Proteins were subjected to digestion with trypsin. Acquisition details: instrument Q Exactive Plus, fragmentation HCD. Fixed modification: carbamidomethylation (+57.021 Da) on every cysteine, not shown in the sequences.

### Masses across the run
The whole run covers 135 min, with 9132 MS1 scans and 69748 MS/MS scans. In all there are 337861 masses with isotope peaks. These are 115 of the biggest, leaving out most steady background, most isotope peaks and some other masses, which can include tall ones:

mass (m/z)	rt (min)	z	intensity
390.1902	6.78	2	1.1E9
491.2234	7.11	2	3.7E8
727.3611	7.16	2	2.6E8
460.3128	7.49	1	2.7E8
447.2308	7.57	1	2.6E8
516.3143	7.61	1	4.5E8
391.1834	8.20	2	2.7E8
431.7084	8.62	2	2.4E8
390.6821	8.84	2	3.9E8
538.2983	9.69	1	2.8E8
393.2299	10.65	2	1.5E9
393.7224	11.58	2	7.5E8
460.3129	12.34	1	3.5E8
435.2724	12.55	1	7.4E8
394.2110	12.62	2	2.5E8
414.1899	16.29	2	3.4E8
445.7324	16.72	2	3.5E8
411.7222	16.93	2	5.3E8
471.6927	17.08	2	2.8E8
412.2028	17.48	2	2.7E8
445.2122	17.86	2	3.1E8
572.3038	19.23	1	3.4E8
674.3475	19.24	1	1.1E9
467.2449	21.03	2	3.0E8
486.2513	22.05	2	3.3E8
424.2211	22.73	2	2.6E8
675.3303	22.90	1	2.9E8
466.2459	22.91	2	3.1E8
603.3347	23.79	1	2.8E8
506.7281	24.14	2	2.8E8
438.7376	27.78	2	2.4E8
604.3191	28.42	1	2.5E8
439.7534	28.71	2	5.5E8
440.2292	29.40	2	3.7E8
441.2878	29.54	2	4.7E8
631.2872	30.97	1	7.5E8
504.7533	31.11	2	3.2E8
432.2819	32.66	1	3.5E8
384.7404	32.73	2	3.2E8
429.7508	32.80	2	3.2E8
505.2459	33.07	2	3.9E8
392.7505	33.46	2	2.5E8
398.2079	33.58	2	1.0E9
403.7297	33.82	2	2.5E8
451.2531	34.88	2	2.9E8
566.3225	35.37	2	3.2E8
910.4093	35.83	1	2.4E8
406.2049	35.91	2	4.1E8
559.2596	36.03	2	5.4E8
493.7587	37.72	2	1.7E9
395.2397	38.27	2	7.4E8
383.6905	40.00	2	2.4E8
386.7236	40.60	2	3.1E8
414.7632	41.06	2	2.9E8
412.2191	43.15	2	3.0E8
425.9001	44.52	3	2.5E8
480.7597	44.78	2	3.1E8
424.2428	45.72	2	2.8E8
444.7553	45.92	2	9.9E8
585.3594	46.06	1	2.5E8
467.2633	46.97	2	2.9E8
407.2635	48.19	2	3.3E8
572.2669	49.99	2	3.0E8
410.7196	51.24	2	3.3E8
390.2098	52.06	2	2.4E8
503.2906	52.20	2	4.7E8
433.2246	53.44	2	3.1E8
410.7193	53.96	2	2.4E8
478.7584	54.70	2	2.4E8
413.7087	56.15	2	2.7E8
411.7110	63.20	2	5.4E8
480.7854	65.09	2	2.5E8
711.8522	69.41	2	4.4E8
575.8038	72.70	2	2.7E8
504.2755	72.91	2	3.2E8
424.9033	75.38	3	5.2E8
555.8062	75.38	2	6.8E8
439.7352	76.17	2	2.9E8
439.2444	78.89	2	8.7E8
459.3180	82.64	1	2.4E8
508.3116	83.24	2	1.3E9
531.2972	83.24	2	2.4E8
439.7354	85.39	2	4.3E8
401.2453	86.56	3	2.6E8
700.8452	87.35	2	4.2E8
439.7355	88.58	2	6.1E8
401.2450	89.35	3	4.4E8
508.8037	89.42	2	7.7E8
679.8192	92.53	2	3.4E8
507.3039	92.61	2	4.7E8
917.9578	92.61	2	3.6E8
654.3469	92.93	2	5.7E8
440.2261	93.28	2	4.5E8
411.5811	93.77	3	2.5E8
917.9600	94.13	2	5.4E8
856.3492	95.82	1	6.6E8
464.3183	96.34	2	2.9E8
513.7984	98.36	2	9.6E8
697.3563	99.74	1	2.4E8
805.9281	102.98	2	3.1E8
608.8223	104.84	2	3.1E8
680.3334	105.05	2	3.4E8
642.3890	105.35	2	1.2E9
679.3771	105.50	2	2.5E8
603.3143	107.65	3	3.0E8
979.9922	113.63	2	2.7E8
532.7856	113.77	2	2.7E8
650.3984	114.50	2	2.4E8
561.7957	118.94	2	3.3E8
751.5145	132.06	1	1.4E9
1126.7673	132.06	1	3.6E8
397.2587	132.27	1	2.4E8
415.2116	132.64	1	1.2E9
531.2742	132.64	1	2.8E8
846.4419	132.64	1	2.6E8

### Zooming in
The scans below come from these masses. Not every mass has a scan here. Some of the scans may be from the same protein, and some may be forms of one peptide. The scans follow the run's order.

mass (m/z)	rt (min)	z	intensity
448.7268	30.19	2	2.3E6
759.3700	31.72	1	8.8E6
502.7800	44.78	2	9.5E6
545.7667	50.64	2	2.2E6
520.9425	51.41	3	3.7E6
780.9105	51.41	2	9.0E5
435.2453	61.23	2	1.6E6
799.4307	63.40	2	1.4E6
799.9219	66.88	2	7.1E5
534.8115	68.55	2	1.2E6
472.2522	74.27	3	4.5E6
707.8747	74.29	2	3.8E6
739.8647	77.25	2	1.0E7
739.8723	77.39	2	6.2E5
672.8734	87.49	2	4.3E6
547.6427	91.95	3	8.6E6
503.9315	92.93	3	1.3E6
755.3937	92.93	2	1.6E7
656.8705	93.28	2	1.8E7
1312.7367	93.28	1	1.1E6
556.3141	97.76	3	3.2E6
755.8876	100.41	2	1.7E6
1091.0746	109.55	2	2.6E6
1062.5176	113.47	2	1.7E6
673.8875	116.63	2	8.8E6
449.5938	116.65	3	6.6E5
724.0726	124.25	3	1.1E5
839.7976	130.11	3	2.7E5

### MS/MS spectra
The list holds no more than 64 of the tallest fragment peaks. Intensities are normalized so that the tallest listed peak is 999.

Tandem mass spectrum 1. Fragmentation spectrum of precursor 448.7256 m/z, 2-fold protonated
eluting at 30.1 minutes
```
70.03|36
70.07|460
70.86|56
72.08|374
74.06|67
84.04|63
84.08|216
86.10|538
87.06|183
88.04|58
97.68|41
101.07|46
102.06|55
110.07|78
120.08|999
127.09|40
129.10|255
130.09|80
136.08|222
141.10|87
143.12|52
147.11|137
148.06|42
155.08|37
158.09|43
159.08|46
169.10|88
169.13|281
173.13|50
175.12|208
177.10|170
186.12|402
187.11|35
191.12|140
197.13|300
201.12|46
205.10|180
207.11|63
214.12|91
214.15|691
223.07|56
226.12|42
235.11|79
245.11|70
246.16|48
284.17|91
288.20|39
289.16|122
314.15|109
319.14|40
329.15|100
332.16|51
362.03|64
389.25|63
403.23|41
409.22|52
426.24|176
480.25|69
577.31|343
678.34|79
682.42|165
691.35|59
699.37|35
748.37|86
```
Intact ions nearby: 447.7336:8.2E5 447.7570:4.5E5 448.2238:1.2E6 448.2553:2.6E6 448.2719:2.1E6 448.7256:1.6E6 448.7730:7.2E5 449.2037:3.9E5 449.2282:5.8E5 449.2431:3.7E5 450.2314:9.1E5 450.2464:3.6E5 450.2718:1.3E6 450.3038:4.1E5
Fragment ions:
mz,ion
175.12,y1
246.16,y2
409.22,y3
480.25,y4
577.31,y5
289.16,y5^2
691.35,y6
748.37,y7
205.10,b2
319.14,b3
158.09,y1-NH3
177.10,a2
332.16,int PAY
70.07,imm P
87.06,imm N
120.08,imm F
136.08,imm Y
Potential peptides: {"FGNPAYAR picked at isotope +1": 0.99}

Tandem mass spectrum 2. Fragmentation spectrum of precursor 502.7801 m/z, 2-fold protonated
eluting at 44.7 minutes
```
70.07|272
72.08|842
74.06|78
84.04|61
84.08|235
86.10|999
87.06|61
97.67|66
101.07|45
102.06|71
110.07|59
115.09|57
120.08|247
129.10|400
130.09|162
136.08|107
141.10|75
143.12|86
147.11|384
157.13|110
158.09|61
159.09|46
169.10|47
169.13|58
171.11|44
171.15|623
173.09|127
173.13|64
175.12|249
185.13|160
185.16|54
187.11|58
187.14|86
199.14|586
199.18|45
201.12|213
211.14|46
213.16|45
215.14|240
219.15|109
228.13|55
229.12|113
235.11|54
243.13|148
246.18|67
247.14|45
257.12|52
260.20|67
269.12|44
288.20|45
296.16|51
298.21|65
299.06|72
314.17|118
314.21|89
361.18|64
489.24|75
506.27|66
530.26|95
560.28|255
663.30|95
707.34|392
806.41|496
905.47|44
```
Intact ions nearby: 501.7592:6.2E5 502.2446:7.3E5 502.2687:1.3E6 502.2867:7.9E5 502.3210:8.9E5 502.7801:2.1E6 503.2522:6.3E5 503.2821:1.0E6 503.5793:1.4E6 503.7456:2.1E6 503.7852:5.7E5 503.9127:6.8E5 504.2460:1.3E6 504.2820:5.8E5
Fragment ions:
mz,ion
175.12,y1
361.18,y3
489.24,y4
560.28,y5
707.34,y6
806.41,y7
905.47,y8
199.14,b2
298.21,b3
158.09,y1-NH3
171.15,a2
257.12,int AQG
72.08,imm V
84.04,imm E-H2O
101.07,imm Q
102.06,imm E
120.08,imm F
Potential peptides: {"VVVFAQGER": 0.99}

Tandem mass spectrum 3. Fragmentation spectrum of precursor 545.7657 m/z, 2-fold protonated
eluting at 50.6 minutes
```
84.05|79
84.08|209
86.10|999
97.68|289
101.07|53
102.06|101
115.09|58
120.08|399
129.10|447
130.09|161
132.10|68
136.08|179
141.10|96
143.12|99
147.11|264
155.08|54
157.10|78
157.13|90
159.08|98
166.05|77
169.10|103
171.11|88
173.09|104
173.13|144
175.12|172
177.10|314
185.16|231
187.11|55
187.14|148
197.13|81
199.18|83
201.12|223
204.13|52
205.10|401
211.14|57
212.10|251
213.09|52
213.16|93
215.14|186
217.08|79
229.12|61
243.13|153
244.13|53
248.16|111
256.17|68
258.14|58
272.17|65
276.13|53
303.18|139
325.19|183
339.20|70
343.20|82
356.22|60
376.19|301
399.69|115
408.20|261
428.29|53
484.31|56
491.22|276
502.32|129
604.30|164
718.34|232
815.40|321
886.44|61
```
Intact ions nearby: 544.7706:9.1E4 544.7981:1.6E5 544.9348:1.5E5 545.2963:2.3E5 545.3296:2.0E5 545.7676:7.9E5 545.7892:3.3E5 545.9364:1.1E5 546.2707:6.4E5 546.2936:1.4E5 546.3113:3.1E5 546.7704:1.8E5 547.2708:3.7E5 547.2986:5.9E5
Fragment ions:
mz,ion
175.12,y1
376.19,y3
491.22,y4
604.30,y5
718.34,y6
815.40,y7
408.20,y7^2
886.44,y8
205.10,b2
276.13,b3
399.69,y7-NH3^2
177.10,a2
141.10,int AP-CO
169.10,int AP
201.12,int LD-CO
212.10,int PN
229.12,int LD
325.19,int PNL
86.10,imm L/I
120.08,imm F
Potential peptides: {"GFAPNLDSNR": 0.99}

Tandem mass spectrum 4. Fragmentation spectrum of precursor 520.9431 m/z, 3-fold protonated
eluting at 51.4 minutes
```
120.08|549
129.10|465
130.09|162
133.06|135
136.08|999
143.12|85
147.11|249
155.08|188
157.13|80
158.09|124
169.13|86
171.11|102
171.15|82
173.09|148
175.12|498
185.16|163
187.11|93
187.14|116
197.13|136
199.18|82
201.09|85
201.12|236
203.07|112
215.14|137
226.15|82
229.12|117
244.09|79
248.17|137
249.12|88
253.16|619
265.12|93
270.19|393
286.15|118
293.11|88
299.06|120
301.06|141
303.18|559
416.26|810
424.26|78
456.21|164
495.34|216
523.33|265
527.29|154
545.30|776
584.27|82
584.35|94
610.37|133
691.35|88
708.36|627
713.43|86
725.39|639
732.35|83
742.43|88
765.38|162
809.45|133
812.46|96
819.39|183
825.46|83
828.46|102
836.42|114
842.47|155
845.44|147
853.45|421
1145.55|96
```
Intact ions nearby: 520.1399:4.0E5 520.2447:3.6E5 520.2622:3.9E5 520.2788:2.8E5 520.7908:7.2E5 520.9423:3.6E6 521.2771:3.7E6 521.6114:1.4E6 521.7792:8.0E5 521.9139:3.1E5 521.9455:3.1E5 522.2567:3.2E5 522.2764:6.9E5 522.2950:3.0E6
Fragment ions:
mz,ion
175.12,y1
303.18,y3
416.26,y4
545.30,y5
708.36,y6
836.42,y7
270.19,b2
424.26,b4
523.33,b5
610.37,b6
725.39,b7
853.45,b8
1145.55,b10
158.09,y1-NH3
286.15,y3-NH3
527.29,y5-H2O
819.39,y7-NH3
253.16,b2-NH3
495.34,a5
825.46,a8
143.12,int IG-CO
155.08,int PG
171.11,int IG
187.11,int VS
203.07,int SD
244.09,int DQ
265.12,int YE-CO
293.11,int YE
456.21,int PGVSD
584.27,int PGVSDQ
136.08,imm Y
Potential peptides: {"LRPGVSDQYEIGAR": 0.99}

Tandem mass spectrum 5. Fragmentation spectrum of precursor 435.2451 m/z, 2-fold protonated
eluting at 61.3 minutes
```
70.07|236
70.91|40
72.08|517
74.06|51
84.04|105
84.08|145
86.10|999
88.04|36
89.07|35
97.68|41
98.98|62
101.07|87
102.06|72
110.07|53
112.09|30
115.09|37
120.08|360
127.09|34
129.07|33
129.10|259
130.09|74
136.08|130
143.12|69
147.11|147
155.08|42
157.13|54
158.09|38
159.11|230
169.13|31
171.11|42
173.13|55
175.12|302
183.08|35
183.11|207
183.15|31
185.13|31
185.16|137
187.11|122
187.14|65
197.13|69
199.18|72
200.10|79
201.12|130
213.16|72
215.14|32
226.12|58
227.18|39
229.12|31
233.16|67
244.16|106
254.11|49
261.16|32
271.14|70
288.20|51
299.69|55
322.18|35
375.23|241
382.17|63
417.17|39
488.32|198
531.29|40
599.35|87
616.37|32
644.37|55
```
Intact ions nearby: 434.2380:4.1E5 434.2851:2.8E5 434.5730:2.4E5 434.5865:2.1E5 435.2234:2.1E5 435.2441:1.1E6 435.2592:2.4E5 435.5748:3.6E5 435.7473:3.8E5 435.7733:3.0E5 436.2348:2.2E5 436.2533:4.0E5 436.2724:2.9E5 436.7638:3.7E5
Fragment ions:
mz,ion
175.12,y1
288.20,y2
375.23,y3
488.32,y4
616.37,y5
183.08,b2
254.11,b3
382.17,b4
158.09,y1-NH3
599.35,y5-NH3
299.69,y5-H2O^2
84.04,a1
155.08,a2
226.12,a3
271.14,int AAQ
86.10,imm L/I
101.07,imm Q
112.09,imm R-NH3
Potential peptides: {"[Gln->pyro-Glu]-QAAQISLR": 0.99}

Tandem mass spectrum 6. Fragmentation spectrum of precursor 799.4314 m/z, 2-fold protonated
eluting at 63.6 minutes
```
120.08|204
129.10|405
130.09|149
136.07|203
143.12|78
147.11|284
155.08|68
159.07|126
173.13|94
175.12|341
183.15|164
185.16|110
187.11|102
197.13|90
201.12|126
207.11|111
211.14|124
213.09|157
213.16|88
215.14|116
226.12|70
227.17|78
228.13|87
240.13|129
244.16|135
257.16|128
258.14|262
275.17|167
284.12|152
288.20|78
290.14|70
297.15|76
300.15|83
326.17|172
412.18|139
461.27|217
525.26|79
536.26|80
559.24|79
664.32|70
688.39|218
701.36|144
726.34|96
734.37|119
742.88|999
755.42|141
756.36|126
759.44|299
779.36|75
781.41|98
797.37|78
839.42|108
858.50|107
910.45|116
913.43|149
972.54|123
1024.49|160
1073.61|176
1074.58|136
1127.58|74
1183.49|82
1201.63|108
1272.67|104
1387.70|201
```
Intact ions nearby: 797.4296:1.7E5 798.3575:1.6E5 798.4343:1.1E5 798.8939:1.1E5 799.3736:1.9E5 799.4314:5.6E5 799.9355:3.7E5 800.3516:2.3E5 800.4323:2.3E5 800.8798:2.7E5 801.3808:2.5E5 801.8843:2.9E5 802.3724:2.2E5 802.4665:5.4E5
Fragment ions:
mz,ion
147.11,y1
275.17,y2
461.27,y4
688.39,y7
759.44,y8
858.50,y9
972.54,y10
1201.63,y12
1272.67,y13
1387.70,y14
742.88,y15^2
211.14,b2
326.17,b3
525.26,b5
839.42,b8
910.45,b9
1024.49,b11
129.10,y1-H2O
130.09,y1-NH3
257.16,y2-H2O
258.14,y2-NH3
734.37,y15-NH3^2
183.15,a2
173.13,int IS-CO
187.11,int SV
201.12,int IS
213.09,int PN[Deamidated]
228.13,int VQ
284.12,int PN[Deamidated]A
412.18,int PN[Deamidated]AQ
Potential peptides: {"IPN[Deamidated]AQTNVAGGISVQK": 0.99}

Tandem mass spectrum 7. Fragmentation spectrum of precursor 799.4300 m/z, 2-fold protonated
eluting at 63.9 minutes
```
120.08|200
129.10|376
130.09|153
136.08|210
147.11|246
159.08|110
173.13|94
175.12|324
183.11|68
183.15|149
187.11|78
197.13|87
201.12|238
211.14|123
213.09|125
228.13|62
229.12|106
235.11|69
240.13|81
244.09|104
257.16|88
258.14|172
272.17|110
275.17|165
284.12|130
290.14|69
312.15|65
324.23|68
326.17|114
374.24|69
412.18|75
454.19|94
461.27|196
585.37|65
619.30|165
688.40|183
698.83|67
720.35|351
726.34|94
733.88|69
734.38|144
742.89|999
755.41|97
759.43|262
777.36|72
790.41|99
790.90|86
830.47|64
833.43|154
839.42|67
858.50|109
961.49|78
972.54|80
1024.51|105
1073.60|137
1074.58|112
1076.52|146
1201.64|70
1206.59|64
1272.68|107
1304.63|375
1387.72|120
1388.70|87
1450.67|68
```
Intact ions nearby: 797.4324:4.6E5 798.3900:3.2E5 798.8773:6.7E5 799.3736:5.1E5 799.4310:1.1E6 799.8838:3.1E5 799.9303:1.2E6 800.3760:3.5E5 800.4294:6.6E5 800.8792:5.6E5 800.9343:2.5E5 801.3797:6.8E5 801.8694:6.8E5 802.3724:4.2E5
Same precursor as scan 6 and at about the same time. Recurring here: that scan's y7, y8, y9, y10, y12, y13, y14 and y15^2.
Fragment ions:
mz,ion
147.11,y1
275.17,y2
374.24,y3
461.27,y4
688.40,y7
759.43,y8
858.50,y9
972.54,y10
1201.64,y12
1272.68,y13
1387.72,y14
742.89,y15^2
211.14,b2
326.17,b3
839.42,b8
129.10,y1-H2O
130.09,y1-NH3
257.16,y2-H2O
258.14,y2-NH3
733.88,y15-H2O^2
734.38,y15-NH3^2
183.15,a2
173.13,int IS-CO
183.11,int IS-H2O
187.11,int SV
201.12,int IS
213.09,int PN[Deamidated]
228.13,int VQ
284.12,int PN[Deamidated]A
412.18,int PN[Deamidated]AQ
Potential peptides: {"IPN[Deamidated]AQTNVAGGISVQK": 0.99}

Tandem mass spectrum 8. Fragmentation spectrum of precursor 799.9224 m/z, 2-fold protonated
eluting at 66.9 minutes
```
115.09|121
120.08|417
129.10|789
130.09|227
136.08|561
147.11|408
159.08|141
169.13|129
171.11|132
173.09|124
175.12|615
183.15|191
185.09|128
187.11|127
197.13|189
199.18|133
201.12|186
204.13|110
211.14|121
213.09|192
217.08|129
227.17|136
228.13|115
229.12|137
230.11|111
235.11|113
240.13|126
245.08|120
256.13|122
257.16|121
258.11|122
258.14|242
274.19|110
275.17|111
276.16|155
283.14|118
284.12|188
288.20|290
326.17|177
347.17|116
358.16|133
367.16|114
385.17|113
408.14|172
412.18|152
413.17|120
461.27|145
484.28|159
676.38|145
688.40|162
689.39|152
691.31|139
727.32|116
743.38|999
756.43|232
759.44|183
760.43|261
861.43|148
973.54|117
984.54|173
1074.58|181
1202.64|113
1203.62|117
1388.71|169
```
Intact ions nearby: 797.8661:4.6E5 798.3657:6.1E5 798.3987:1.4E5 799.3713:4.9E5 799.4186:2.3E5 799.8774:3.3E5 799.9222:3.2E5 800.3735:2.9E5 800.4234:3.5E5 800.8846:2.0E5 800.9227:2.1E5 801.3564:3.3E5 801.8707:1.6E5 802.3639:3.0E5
Against scan 6, the neutral mass is about 0.98 Da heavier. Shared peaks include scan 6's b2, b3, y1, y2, y4, y7 and y8. Moved by the same mass, divided by the ion's charge: that scan's y10 to 973.54, y12 to 1202.64, y14 to 1388.71, y15^2 to 743.38.
Fragment ions:
mz,ion
147.11,y1
275.17,y2
461.27,y4
688.40,y7
759.44,y8
973.54,y10
1074.58,y11
1202.64,y12
1388.71,y14
743.38,y15^2
211.14,b2
326.17,b3
129.10,y1-H2O
130.09,y1-NH3
257.16,y2-H2O
258.14,y2-NH3
183.15,a2
228.13,int VAG
284.12,int PN[Deamidated]A
412.18,int PN[Deamidated]AQ
Potential peptides: {"IPN[Deamidated]AQTN[Deamidated]VAGGISVQK": 0.98}

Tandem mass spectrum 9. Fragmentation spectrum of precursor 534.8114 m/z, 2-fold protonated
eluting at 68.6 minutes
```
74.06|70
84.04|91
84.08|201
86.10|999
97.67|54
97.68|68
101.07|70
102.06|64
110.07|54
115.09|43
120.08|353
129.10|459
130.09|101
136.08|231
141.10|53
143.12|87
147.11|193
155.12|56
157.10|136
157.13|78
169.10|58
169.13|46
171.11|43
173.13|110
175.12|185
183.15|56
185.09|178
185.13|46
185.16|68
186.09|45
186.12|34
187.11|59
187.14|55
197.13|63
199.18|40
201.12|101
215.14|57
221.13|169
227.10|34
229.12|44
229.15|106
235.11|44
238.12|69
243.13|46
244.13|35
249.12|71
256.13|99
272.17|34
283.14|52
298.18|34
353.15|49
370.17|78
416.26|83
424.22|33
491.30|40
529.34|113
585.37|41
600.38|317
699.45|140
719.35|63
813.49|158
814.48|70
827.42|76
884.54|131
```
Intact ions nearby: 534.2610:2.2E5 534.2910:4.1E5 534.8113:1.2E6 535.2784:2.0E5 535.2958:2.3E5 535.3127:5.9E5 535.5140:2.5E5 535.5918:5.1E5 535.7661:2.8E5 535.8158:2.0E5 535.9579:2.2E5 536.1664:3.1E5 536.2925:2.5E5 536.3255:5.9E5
Fragment ions:
mz,ion
175.12,y1
416.26,y4
529.34,y5
600.38,y6
699.45,y7
813.49,y8
884.54,y9
491.30,y10^2
185.09,b2
256.13,b3
370.17,b4
238.12,b3-H2O
353.15,b4-NH3
157.10,a2
141.10,int PA-CO
143.12,int VA-CO
157.13,int AL-CO
169.10,int PA
171.11,int VA
185.13,int AL
186.09,int AN
283.14,int PAN
86.10,imm L/I
Potential peptides: {"SPANVALGLAR": 0.99}

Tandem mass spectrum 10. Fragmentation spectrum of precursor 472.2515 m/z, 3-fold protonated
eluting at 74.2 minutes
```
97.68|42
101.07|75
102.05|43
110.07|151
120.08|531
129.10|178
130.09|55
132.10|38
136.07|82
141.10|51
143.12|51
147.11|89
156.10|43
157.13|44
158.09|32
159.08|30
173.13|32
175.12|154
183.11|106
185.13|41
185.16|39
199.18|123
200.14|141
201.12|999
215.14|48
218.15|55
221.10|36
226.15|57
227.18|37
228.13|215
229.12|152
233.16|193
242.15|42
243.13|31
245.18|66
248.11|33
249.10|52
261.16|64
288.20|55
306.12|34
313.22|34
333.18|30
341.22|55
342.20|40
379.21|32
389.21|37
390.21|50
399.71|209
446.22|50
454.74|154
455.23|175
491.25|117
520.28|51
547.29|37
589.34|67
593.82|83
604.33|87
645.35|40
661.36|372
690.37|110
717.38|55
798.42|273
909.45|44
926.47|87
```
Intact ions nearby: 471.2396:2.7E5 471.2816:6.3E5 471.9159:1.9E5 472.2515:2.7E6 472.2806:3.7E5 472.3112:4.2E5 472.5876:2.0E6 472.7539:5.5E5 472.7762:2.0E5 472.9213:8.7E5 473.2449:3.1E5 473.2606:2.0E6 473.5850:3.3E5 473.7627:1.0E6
Fragment ions:
mz,ion
175.12,y1
390.21,y3
491.25,y4
604.33,y5
661.36,y6
798.42,y7
399.71,y7^2
926.47,y8
520.28,y9^2
593.82,y10^2
229.12,b2
158.09,y1-NH3
909.45,y8-NH3
454.74,y8-H2O^2
455.23,y8-NH3^2
201.12,a2
215.14,int LT
233.16,int LF-CO
242.15,int IQ
261.16,int LF
379.21,int IQH
389.21,int FIQ
101.07,imm Q
110.07,imm H
120.08,imm F
Potential peptides: {"DLFIQHGLTTNR": 0.99}

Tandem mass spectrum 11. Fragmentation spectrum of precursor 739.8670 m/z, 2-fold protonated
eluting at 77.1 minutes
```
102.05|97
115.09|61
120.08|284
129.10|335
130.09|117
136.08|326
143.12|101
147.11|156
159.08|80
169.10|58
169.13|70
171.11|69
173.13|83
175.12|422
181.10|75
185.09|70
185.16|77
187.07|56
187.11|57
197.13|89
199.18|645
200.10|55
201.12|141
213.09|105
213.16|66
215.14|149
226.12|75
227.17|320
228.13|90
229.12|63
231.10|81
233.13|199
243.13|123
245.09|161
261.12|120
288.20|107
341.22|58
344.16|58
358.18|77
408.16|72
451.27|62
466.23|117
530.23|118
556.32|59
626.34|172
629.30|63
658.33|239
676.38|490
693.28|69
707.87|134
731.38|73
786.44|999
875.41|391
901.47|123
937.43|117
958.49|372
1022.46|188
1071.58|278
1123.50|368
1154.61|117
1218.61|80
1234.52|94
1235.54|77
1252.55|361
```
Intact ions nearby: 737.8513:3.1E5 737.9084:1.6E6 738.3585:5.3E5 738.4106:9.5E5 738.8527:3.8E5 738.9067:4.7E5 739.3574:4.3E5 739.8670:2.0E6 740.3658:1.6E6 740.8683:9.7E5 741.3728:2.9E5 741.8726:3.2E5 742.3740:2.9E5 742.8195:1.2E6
Fragment ions:
mz,ion
175.12,y1
786.44,y7
901.47,y8
958.49,y9
1071.58,y10
1218.61,y11
658.33,y12^2
261.12,b2
408.16,b3
1154.61,y11-CH4SO
626.34,y12-CH4SO^2
344.16,b3-CH4SO
233.13,a2
707.87,prec-CH4SO^2
358.18,int PM[Oxidation]L
530.23,int PM[Oxidation]LGD
136.08,imm Y
Potential peptides: {"YPM[Oxidation]LGDPTTQLAR": 0.99}

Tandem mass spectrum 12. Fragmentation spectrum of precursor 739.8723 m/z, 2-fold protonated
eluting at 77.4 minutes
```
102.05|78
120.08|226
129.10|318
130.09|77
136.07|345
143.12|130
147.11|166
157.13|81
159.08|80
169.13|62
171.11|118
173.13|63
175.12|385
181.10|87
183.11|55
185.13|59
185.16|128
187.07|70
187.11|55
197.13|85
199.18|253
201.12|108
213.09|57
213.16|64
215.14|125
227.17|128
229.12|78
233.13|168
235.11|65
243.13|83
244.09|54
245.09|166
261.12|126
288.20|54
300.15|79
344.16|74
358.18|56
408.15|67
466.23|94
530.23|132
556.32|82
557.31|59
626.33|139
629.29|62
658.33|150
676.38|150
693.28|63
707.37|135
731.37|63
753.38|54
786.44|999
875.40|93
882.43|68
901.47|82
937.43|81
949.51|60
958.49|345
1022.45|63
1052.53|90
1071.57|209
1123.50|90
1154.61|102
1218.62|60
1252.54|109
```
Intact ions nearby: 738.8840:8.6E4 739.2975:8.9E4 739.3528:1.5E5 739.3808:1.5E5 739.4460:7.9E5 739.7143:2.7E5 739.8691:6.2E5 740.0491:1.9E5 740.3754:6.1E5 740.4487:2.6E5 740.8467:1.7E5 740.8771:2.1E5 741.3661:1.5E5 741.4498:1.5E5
Same precursor as scan 11 and at about the same time. The peaks in common include that scan's b3, y1, y7, y8, y9, y10, y11 and y12^2.
Fragment ions:
mz,ion
175.12,y1
786.44,y7
901.47,y8
958.49,y9
1071.57,y10
1218.62,y11
658.33,y12^2
261.12,b2
408.15,b3
693.28,b6
1154.61,y11-CH4SO
626.33,y12-CH4SO^2
344.16,b3-CH4SO
629.29,b6-CH4SO
233.13,a2
300.15,int PTT
358.18,int PM[Oxidation]L
530.23,int PM[Oxidation]LGD
136.07,imm Y
Potential peptides: {"YPM[Oxidation]LGDPTTQLAR": 0.99}

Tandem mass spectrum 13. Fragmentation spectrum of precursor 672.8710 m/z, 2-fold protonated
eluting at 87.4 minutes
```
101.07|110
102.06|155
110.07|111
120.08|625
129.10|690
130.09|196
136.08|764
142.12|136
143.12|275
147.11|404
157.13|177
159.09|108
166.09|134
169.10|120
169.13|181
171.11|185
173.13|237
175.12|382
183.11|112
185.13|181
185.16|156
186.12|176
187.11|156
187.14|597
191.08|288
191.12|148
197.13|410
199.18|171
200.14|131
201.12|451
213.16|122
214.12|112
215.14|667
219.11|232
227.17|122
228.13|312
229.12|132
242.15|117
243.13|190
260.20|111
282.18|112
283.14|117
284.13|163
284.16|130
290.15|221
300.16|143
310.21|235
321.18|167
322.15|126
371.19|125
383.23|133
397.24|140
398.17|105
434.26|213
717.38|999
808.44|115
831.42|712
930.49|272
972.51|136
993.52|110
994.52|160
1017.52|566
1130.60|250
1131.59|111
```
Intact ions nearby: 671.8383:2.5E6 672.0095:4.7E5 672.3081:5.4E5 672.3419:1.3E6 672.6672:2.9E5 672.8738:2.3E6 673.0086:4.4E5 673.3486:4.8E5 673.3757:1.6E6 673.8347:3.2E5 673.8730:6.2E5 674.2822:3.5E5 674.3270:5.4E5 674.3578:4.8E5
Fragment ions:
mz,ion
147.11,y1
321.18,y3
434.26,y4
717.38,y7
831.42,y8
930.49,y9
1017.52,y10
1130.60,y11
215.14,b2
129.10,y1-H2O
130.09,y1-NH3
197.13,b2-H2O
310.21,b3-H2O
397.24,b4-H2O
187.14,a2
283.14,int NPA
284.13,int PAD
300.16,int ADI
398.17,int NPAD
Potential peptides: {"LTLSVNPADISSK": 0.99}

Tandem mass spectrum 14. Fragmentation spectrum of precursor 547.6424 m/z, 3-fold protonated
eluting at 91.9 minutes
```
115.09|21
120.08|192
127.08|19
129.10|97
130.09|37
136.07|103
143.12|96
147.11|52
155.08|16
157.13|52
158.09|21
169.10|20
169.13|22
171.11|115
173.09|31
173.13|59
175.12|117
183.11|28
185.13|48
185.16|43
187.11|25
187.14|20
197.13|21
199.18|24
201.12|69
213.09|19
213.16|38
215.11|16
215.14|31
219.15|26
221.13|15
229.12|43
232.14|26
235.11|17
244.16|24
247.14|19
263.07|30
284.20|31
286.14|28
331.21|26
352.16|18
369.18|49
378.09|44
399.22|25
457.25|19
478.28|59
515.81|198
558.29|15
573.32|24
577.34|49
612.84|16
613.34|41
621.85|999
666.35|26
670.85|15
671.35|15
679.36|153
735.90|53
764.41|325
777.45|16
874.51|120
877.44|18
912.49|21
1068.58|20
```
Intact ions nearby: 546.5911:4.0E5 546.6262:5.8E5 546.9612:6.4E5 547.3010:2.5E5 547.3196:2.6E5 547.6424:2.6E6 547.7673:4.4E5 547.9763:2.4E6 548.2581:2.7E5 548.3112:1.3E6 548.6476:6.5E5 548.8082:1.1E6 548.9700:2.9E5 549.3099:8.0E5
Fragment ions:
mz,ion
175.12,y1
232.14,y2
331.21,y3
478.28,y4
577.34,y5
874.51,y8
515.81,y9^2
573.32,y10^2
621.85,y11^2
679.36,y12^2
735.90,y13^2
764.41,y14^2
171.11,b2
284.20,b3
399.22,b4
158.09,y1-NH3
215.11,y2-NH3
612.84,y11-H2O^2
613.34,y11-NH3^2
670.85,y12-NH3^2
143.12,a2
173.13,int TV-CO
183.11,int TV-H2O
201.12,int TV
213.09,int DP
219.15,int VF-CO
229.12,int ID
247.14,int VF
286.14,int GID
369.18,int PDR
666.35,int PDRPTV
120.08,imm F
Potential peptides: {"LGIDPDRPTVVFVGR": 0.99}

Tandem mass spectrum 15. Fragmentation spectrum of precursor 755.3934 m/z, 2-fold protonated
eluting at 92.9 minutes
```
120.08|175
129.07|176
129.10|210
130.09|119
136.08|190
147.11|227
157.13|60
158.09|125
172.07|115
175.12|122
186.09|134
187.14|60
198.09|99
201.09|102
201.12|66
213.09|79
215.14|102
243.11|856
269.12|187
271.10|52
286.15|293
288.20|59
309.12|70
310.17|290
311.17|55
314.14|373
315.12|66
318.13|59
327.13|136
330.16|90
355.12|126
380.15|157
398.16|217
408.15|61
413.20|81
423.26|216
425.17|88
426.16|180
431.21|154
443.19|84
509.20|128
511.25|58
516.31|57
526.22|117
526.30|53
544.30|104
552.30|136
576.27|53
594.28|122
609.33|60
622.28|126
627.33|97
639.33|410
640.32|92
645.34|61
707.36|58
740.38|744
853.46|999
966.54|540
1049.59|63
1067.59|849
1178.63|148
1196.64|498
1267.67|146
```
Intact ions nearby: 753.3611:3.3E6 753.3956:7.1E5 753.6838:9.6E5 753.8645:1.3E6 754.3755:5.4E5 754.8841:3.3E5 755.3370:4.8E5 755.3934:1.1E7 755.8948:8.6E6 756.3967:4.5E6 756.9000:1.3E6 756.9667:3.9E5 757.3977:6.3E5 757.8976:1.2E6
Fragment ions:
mz,ion
147.11,y1
310.17,y2
423.26,y3
552.30,y4
639.33,y5
740.38,y6
853.46,y7
966.54,y8
1067.59,y9
1196.64,y10
1267.67,y11
129.07,b2
243.11,b3
314.14,b4
443.19,b5
129.10,y1-H2O
130.09,y1-NH3
1049.59,y9-H2O
1178.63,y10-H2O
425.17,b5-H2O
426.16,b5-NH3
526.22,b6-H2O
286.15,a4
158.09,int NA-CO
172.07,int GN
186.09,int NA
187.14,int TI-CO
201.09,int AE
215.14,int TI
318.13,int TSE
330.16,int SEL
431.21,int LTSE
136.08,imm Y
Potential peptides: {"AGNAETILTSELYK": 0.99}

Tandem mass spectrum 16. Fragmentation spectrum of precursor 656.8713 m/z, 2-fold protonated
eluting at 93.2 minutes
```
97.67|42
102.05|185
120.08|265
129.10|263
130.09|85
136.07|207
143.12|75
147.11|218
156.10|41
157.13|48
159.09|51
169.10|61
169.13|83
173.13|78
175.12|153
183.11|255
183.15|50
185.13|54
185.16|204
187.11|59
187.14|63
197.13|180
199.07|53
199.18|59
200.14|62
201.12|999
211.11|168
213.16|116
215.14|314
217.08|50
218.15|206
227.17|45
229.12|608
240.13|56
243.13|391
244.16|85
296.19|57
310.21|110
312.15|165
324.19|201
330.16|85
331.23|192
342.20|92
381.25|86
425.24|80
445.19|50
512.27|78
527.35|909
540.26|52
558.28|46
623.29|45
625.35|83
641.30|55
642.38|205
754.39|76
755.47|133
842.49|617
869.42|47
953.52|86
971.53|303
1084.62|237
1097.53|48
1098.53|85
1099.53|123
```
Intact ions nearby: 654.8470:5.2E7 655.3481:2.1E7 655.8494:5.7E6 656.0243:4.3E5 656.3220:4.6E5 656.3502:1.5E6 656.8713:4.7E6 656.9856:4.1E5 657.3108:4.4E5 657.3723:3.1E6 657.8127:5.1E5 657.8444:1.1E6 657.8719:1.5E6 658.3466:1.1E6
Fragment ions:
mz,ion
147.11,y1
218.15,y2
331.23,y3
527.35,y5
642.38,y6
755.47,y7
842.49,y8
971.53,y9
1084.62,y10
229.12,b2
342.20,b3
558.28,b5
129.10,y1-H2O
130.09,y1-NH3
200.14,y2-H2O
625.35,y6-NH3
953.52,y9-H2O
211.11,b2-H2O
324.19,b3-H2O
540.26,b5-H2O
102.05,a1
201.12,a2
157.13,int IA-CO
169.13,int PV-CO
185.13,int IA
185.16,int VL-CO
197.13,int PV
199.07,int ES-H2O
213.16,int VL
215.14,int LE-CO
217.08,int ES
243.13,int LE
310.21,int PVI
312.15,int DPV
330.16,int LES
381.25,int PVIA
425.24,int LDPV
445.19,int ESLD
Potential peptides: {"EVLESLDPVIAK": 0.99}

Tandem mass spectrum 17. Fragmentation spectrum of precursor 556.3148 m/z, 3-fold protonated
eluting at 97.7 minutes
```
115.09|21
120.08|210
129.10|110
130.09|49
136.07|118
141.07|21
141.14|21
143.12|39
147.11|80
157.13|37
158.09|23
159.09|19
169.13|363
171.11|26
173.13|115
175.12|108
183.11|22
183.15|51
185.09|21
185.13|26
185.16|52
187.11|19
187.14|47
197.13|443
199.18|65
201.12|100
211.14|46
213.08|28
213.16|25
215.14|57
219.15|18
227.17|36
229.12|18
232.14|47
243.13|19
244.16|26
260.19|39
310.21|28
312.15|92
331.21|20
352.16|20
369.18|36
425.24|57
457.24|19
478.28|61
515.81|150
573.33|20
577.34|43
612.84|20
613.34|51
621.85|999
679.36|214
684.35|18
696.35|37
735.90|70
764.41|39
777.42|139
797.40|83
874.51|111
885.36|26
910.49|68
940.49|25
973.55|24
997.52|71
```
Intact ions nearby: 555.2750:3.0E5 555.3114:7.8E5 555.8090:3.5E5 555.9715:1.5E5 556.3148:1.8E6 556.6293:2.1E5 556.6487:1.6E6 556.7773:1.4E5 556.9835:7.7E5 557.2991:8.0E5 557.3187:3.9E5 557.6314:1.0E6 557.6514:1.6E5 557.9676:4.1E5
Compared with scan 14, this peptide measures about 26.02 Da heavier. Recurring here: scan 14's y5, y8, y9^2, y10^2, y11^2, y12^2, y13^2 and y14^2. Moved by the same mass: that scan's b2 to 197.13, b3 to 310.21, b4 to 425.24.
Fragment ions:
mz,ion
175.12,y1
232.14,y2
331.21,y3
478.28,y4
577.34,y5
874.51,y8
515.81,y9^2
573.33,y10^2
621.85,y11^2
679.36,y12^2
735.90,y13^2
764.41,y14^2
197.13,b2
310.21,b3
425.24,b4
158.09,y1-NH3
612.84,y11-H2O^2
613.34,y11-NH3^2
169.13,a2
143.12,int GI-CO
171.11,int GI
173.13,int TV-CO
183.11,int TV-H2O
185.09,int DP-CO
201.12,int TV
213.08,int DP
229.12,int ID
120.08,imm F
Potential peptides: {"[Delta:H(2)C(2)]-LGIDPDRPTVVFVGR": 0.75}

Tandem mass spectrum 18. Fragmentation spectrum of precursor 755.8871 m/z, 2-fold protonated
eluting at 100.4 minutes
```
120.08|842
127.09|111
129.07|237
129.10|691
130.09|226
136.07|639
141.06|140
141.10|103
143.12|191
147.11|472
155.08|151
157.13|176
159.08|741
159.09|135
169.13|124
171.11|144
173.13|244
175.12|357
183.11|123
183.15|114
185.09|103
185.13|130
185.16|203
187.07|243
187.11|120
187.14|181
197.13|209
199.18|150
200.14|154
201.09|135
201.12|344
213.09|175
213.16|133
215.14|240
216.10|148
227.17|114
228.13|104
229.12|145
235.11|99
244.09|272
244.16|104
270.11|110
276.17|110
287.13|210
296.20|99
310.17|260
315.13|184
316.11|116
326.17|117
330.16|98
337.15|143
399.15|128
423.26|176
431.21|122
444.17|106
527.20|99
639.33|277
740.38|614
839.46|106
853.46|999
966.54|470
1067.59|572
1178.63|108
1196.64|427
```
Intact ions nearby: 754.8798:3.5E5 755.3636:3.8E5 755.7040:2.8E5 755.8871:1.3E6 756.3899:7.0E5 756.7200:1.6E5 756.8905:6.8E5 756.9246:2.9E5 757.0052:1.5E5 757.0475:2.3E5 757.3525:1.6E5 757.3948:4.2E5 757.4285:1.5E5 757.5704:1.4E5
Relative to scan 15, this peptide measures about 0.99 Da heavier. Shared peaks include scan 15's y2, y3, y5, y6, y7, y8, y9 and y10. Moved by the same mass: scan 15's b3 to 244.09, b4 to 315.13, b5 to 444.17.
Fragment ions:
mz,ion
147.11,y1
310.17,y2
423.26,y3
639.33,y5
740.38,y6
853.46,y7
966.54,y8
1067.59,y9
1196.64,y10
129.07,b2
244.09,b3
315.13,b4
444.17,b5
129.10,y1-H2O
130.09,y1-NH3
1178.63,y10-H2O
527.20,b6-H2O
216.10,a3
287.13,a4
159.08,int N[Deamidated]A-CO
187.07,int N[Deamidated]A
187.14,int TI-CO
197.13,int TI-H2O
199.18,int IL-CO
201.09,int AE
215.14,int TI
227.17,int IL
316.11,int N[Deamidated]AE
330.16,int SEL
431.21,int LTSE
136.07,imm Y
Potential peptides: {"AGN[Deamidated]AETILTSELYK": 0.98}

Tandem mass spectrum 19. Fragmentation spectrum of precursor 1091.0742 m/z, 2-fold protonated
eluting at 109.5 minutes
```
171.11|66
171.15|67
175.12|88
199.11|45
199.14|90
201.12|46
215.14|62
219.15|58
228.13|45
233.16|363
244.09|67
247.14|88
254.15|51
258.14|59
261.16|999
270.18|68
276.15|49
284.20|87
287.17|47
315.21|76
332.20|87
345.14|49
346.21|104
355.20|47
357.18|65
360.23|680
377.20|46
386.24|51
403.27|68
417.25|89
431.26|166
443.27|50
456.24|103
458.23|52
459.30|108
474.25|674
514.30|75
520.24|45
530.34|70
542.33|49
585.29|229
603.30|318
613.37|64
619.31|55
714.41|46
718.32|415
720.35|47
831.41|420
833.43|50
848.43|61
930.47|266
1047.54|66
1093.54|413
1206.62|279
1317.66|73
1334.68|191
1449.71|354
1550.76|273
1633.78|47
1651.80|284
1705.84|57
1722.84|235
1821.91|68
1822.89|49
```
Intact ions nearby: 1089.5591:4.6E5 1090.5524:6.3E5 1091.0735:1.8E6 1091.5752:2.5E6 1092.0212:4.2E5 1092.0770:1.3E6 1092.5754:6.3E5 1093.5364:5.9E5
Fragment ions:
mz,ion
276.15,y2
377.20,y3
474.25,y4
603.30,y5
718.32,y6
831.41,y7
930.47,y8
1093.54,y9
1206.62,y10
1334.68,y11
1449.71,y12
1550.76,y13
1651.80,y14
1722.84,y15
1821.91,y16
261.16,b2
360.23,b3
459.30,b4
530.34,b5
258.14,y2-H2O
456.24,y4-H2O
585.29,y5-H2O
1317.66,y11-NH3
1633.78,y14-H2O
613.37,b6-H2O
714.41,b7-H2O
233.16,a2
171.11,int VA
171.15,int VV-CO
199.11,int PT
199.14,int VV
219.15,int FV-CO
244.09,int DQ
247.14,int FV
270.18,int VVA
345.14,int TDQ
346.21,int FVV
357.18,int DQI
520.24,int DQIY
Potential peptides: {"LFVVATTDQIYVIDEPTEK": 0.99}

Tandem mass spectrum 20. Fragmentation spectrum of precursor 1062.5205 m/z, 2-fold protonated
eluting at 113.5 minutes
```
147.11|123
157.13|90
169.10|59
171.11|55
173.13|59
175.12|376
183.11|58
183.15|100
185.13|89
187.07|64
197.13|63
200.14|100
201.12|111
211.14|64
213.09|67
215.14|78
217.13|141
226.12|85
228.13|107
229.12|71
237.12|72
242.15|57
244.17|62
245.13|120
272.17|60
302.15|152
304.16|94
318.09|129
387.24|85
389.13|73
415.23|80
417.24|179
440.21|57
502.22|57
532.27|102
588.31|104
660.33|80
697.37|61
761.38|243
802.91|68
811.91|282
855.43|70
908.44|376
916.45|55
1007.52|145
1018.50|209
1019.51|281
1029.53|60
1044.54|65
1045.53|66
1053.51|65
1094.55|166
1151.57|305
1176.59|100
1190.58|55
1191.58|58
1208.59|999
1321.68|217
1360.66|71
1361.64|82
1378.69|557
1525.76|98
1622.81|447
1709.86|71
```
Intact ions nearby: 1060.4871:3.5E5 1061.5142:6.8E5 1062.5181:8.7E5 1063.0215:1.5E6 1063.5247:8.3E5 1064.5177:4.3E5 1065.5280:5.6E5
Fragment ions:
mz,ion
175.12,y1
304.16,y2
417.24,y3
532.27,y4
660.33,y5
761.38,y6
908.44,y7
1007.52,y8
1094.55,y9
1151.57,y10
1208.59,y11
1321.68,y12
1378.69,y13
1525.76,y14
1622.81,y15
811.91,y15^2
1709.86,y16
855.43,y16^2
185.13,b2
502.22,b5
916.45,b9
1190.58,y11-H2O
802.91,y15-H2O^2
157.13,a2
1053.51,prec-H2O^2
171.11,int GL
187.07,int AN[Deamidated]
201.12,int DI-CO
217.13,int PF-CO
228.13,int GLG
229.12,int DI
245.13,int PF
302.15,int PFG
318.09,int N[Deamidated]DS
389.13,int AN[Deamidated]DS
415.23,int PFGL
1191.58,y11-H2O iso1
Potential peptides: {"LAN[Deamidated]DSPFGLGGSVFTQDIER": 0.90}

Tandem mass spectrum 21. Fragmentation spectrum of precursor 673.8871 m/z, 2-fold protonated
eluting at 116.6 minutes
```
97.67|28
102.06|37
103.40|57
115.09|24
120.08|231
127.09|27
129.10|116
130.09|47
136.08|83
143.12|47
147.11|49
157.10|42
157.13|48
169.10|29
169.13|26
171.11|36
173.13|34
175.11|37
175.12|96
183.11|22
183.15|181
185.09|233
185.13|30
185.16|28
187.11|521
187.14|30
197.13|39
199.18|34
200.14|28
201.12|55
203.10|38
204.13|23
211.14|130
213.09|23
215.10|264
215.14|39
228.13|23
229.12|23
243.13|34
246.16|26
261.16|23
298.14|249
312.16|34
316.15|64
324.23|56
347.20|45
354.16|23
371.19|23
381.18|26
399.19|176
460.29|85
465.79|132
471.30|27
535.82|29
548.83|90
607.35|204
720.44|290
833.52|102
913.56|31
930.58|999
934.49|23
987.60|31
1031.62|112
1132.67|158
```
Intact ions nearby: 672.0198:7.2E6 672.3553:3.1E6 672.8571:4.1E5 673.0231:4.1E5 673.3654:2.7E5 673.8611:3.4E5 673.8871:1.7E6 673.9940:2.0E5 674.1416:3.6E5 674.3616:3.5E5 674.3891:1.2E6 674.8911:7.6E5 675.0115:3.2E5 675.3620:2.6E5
Fragment ions:
mz,ion
175.12,y1
246.16,y2
347.20,y3
460.29,y4
607.35,y5
720.44,y6
833.52,y7
930.58,y8
465.79,y8^2
1031.62,y9
1132.67,y10
215.10,b2
316.15,b3
913.56,y8-NH3
298.14,b3-H2O
399.19,b4-H2O
187.11,a2
173.13,int VT-CO
175.11,int TT-CO
183.11,int VT-H2O
183.15,int PI-CO
185.09,int TT-H2O
201.12,int VT
203.10,int TT
211.14,int PI
261.16,int LF
324.23,int PIL
471.30,int PILF
120.08,imm F
Potential peptides: {"DVTTPILFLTAR": 0.99}

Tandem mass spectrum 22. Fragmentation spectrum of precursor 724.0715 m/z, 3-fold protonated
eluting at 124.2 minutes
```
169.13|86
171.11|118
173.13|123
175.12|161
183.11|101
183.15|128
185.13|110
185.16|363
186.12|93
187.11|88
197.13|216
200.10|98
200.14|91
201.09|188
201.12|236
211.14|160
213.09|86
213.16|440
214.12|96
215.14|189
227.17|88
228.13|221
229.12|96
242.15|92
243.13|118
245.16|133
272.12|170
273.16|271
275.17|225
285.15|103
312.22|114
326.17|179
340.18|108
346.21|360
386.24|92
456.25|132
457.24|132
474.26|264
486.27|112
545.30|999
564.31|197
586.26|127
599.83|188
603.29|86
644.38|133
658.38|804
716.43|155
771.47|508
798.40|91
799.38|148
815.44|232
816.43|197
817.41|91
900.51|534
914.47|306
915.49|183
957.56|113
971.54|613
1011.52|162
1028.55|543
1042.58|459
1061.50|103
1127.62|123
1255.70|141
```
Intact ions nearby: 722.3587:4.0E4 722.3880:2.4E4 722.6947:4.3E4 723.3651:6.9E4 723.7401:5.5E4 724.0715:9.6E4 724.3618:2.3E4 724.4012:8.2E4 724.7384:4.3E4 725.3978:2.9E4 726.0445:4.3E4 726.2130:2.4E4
Fragment ions:
mz,ion
275.17,y3
346.21,y4
474.26,y5
545.30,y6
273.16,y6^2
658.38,y7
771.47,y8
900.51,y9
1042.58,y11
1255.70,y14
213.16,b2
312.22,b3
644.38,b6
815.44,b8
1028.55,b11
1127.62,b12
200.14,y2-H2O
201.12,y2-NH3
457.24,y5-NH3
1011.52,b11-NH3
185.16,a2
171.11,int VA
185.13,int LA
186.12,int NV-CO
200.10,int AQ
201.09,int AE
214.12,int NV
215.14,int EL-CO
227.17,int LL
228.13,int VQ
242.15,int VAA
243.13,int EL
272.12,int AAE
285.15,int VQG
Potential peptides: {"VIVQGFGNVGGVAAELLAQAGAK picked at isotope +1": 0.98}

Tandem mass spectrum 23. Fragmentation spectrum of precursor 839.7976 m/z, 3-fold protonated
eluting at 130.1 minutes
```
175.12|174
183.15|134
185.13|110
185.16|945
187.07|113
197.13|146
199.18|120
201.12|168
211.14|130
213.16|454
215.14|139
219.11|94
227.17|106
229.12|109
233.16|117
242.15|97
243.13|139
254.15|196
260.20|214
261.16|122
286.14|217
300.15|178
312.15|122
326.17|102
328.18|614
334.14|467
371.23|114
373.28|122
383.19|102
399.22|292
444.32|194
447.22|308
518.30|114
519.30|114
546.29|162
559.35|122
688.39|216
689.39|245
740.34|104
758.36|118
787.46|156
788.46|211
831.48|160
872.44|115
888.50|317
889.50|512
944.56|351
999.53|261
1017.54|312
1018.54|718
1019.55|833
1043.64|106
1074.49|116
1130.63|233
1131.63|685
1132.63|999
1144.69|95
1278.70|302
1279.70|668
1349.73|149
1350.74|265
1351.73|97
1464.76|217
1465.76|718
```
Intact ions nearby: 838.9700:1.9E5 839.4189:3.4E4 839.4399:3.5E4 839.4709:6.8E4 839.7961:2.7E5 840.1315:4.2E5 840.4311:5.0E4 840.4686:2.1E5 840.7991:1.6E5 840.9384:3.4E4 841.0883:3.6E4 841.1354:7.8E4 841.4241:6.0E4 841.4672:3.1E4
Fragment ions:
mz,ion
260.20,y2
373.28,y3
831.48,y7
944.56,y8
1043.64,y9
1144.69,y10
201.12,b2
999.53,b9
Potential peptides: {"LSKEEILDAVAGM[Oxidation]TVLELSELIK": 0.90}

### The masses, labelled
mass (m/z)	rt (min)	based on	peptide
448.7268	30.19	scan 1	FGNPAYAR picked at isotope +1
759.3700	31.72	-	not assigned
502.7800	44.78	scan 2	VVVFAQGER
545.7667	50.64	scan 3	GFAPNLDSNR
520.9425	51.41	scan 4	LRPGVSDQYEIGAR
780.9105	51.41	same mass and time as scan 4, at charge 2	LRPGVSDQYEIGAR
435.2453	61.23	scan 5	[Gln->pyro-Glu]-QAAQISLR
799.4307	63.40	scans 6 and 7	IPN[Deamidated]AQTNVAGGISVQK
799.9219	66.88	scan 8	IPN[Deamidated]AQTN[Deamidated]VAGGISVQK
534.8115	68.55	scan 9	SPANVALGLAR
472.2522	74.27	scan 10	DLFIQHGLTTNR
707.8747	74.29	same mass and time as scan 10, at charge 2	DLFIQHGLTTNR
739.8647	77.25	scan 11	YPM[Oxidation]LGDPTTQLAR
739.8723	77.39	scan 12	YPM[Oxidation]LGDPTTQLAR
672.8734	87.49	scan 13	LTLSVNPADISSK
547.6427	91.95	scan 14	LGIDPDRPTVVFVGR
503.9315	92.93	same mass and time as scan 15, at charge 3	AGNAETILTSELYK
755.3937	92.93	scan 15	AGNAETILTSELYK
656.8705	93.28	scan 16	EVLESLDPVIAK
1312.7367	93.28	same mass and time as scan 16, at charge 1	EVLESLDPVIAK
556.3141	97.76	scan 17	[Delta:H(2)C(2)]-LGIDPDRPTVVFVGR (uncertain)
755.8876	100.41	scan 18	AGN[Deamidated]AETILTSELYK
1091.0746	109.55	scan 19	LFVVATTDQIYVIDEPTEK
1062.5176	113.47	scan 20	LAN[Deamidated]DSPFGLGGSVFTQDIER
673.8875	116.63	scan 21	DVTTPILFLTAR
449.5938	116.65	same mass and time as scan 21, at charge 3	DVTTPILFLTAR
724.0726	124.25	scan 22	VIVQGFGNVGGVAAELLAQAGAK picked at isotope +1
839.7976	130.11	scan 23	LSKEEILDAVAGM[Oxidation]TVLELSELIK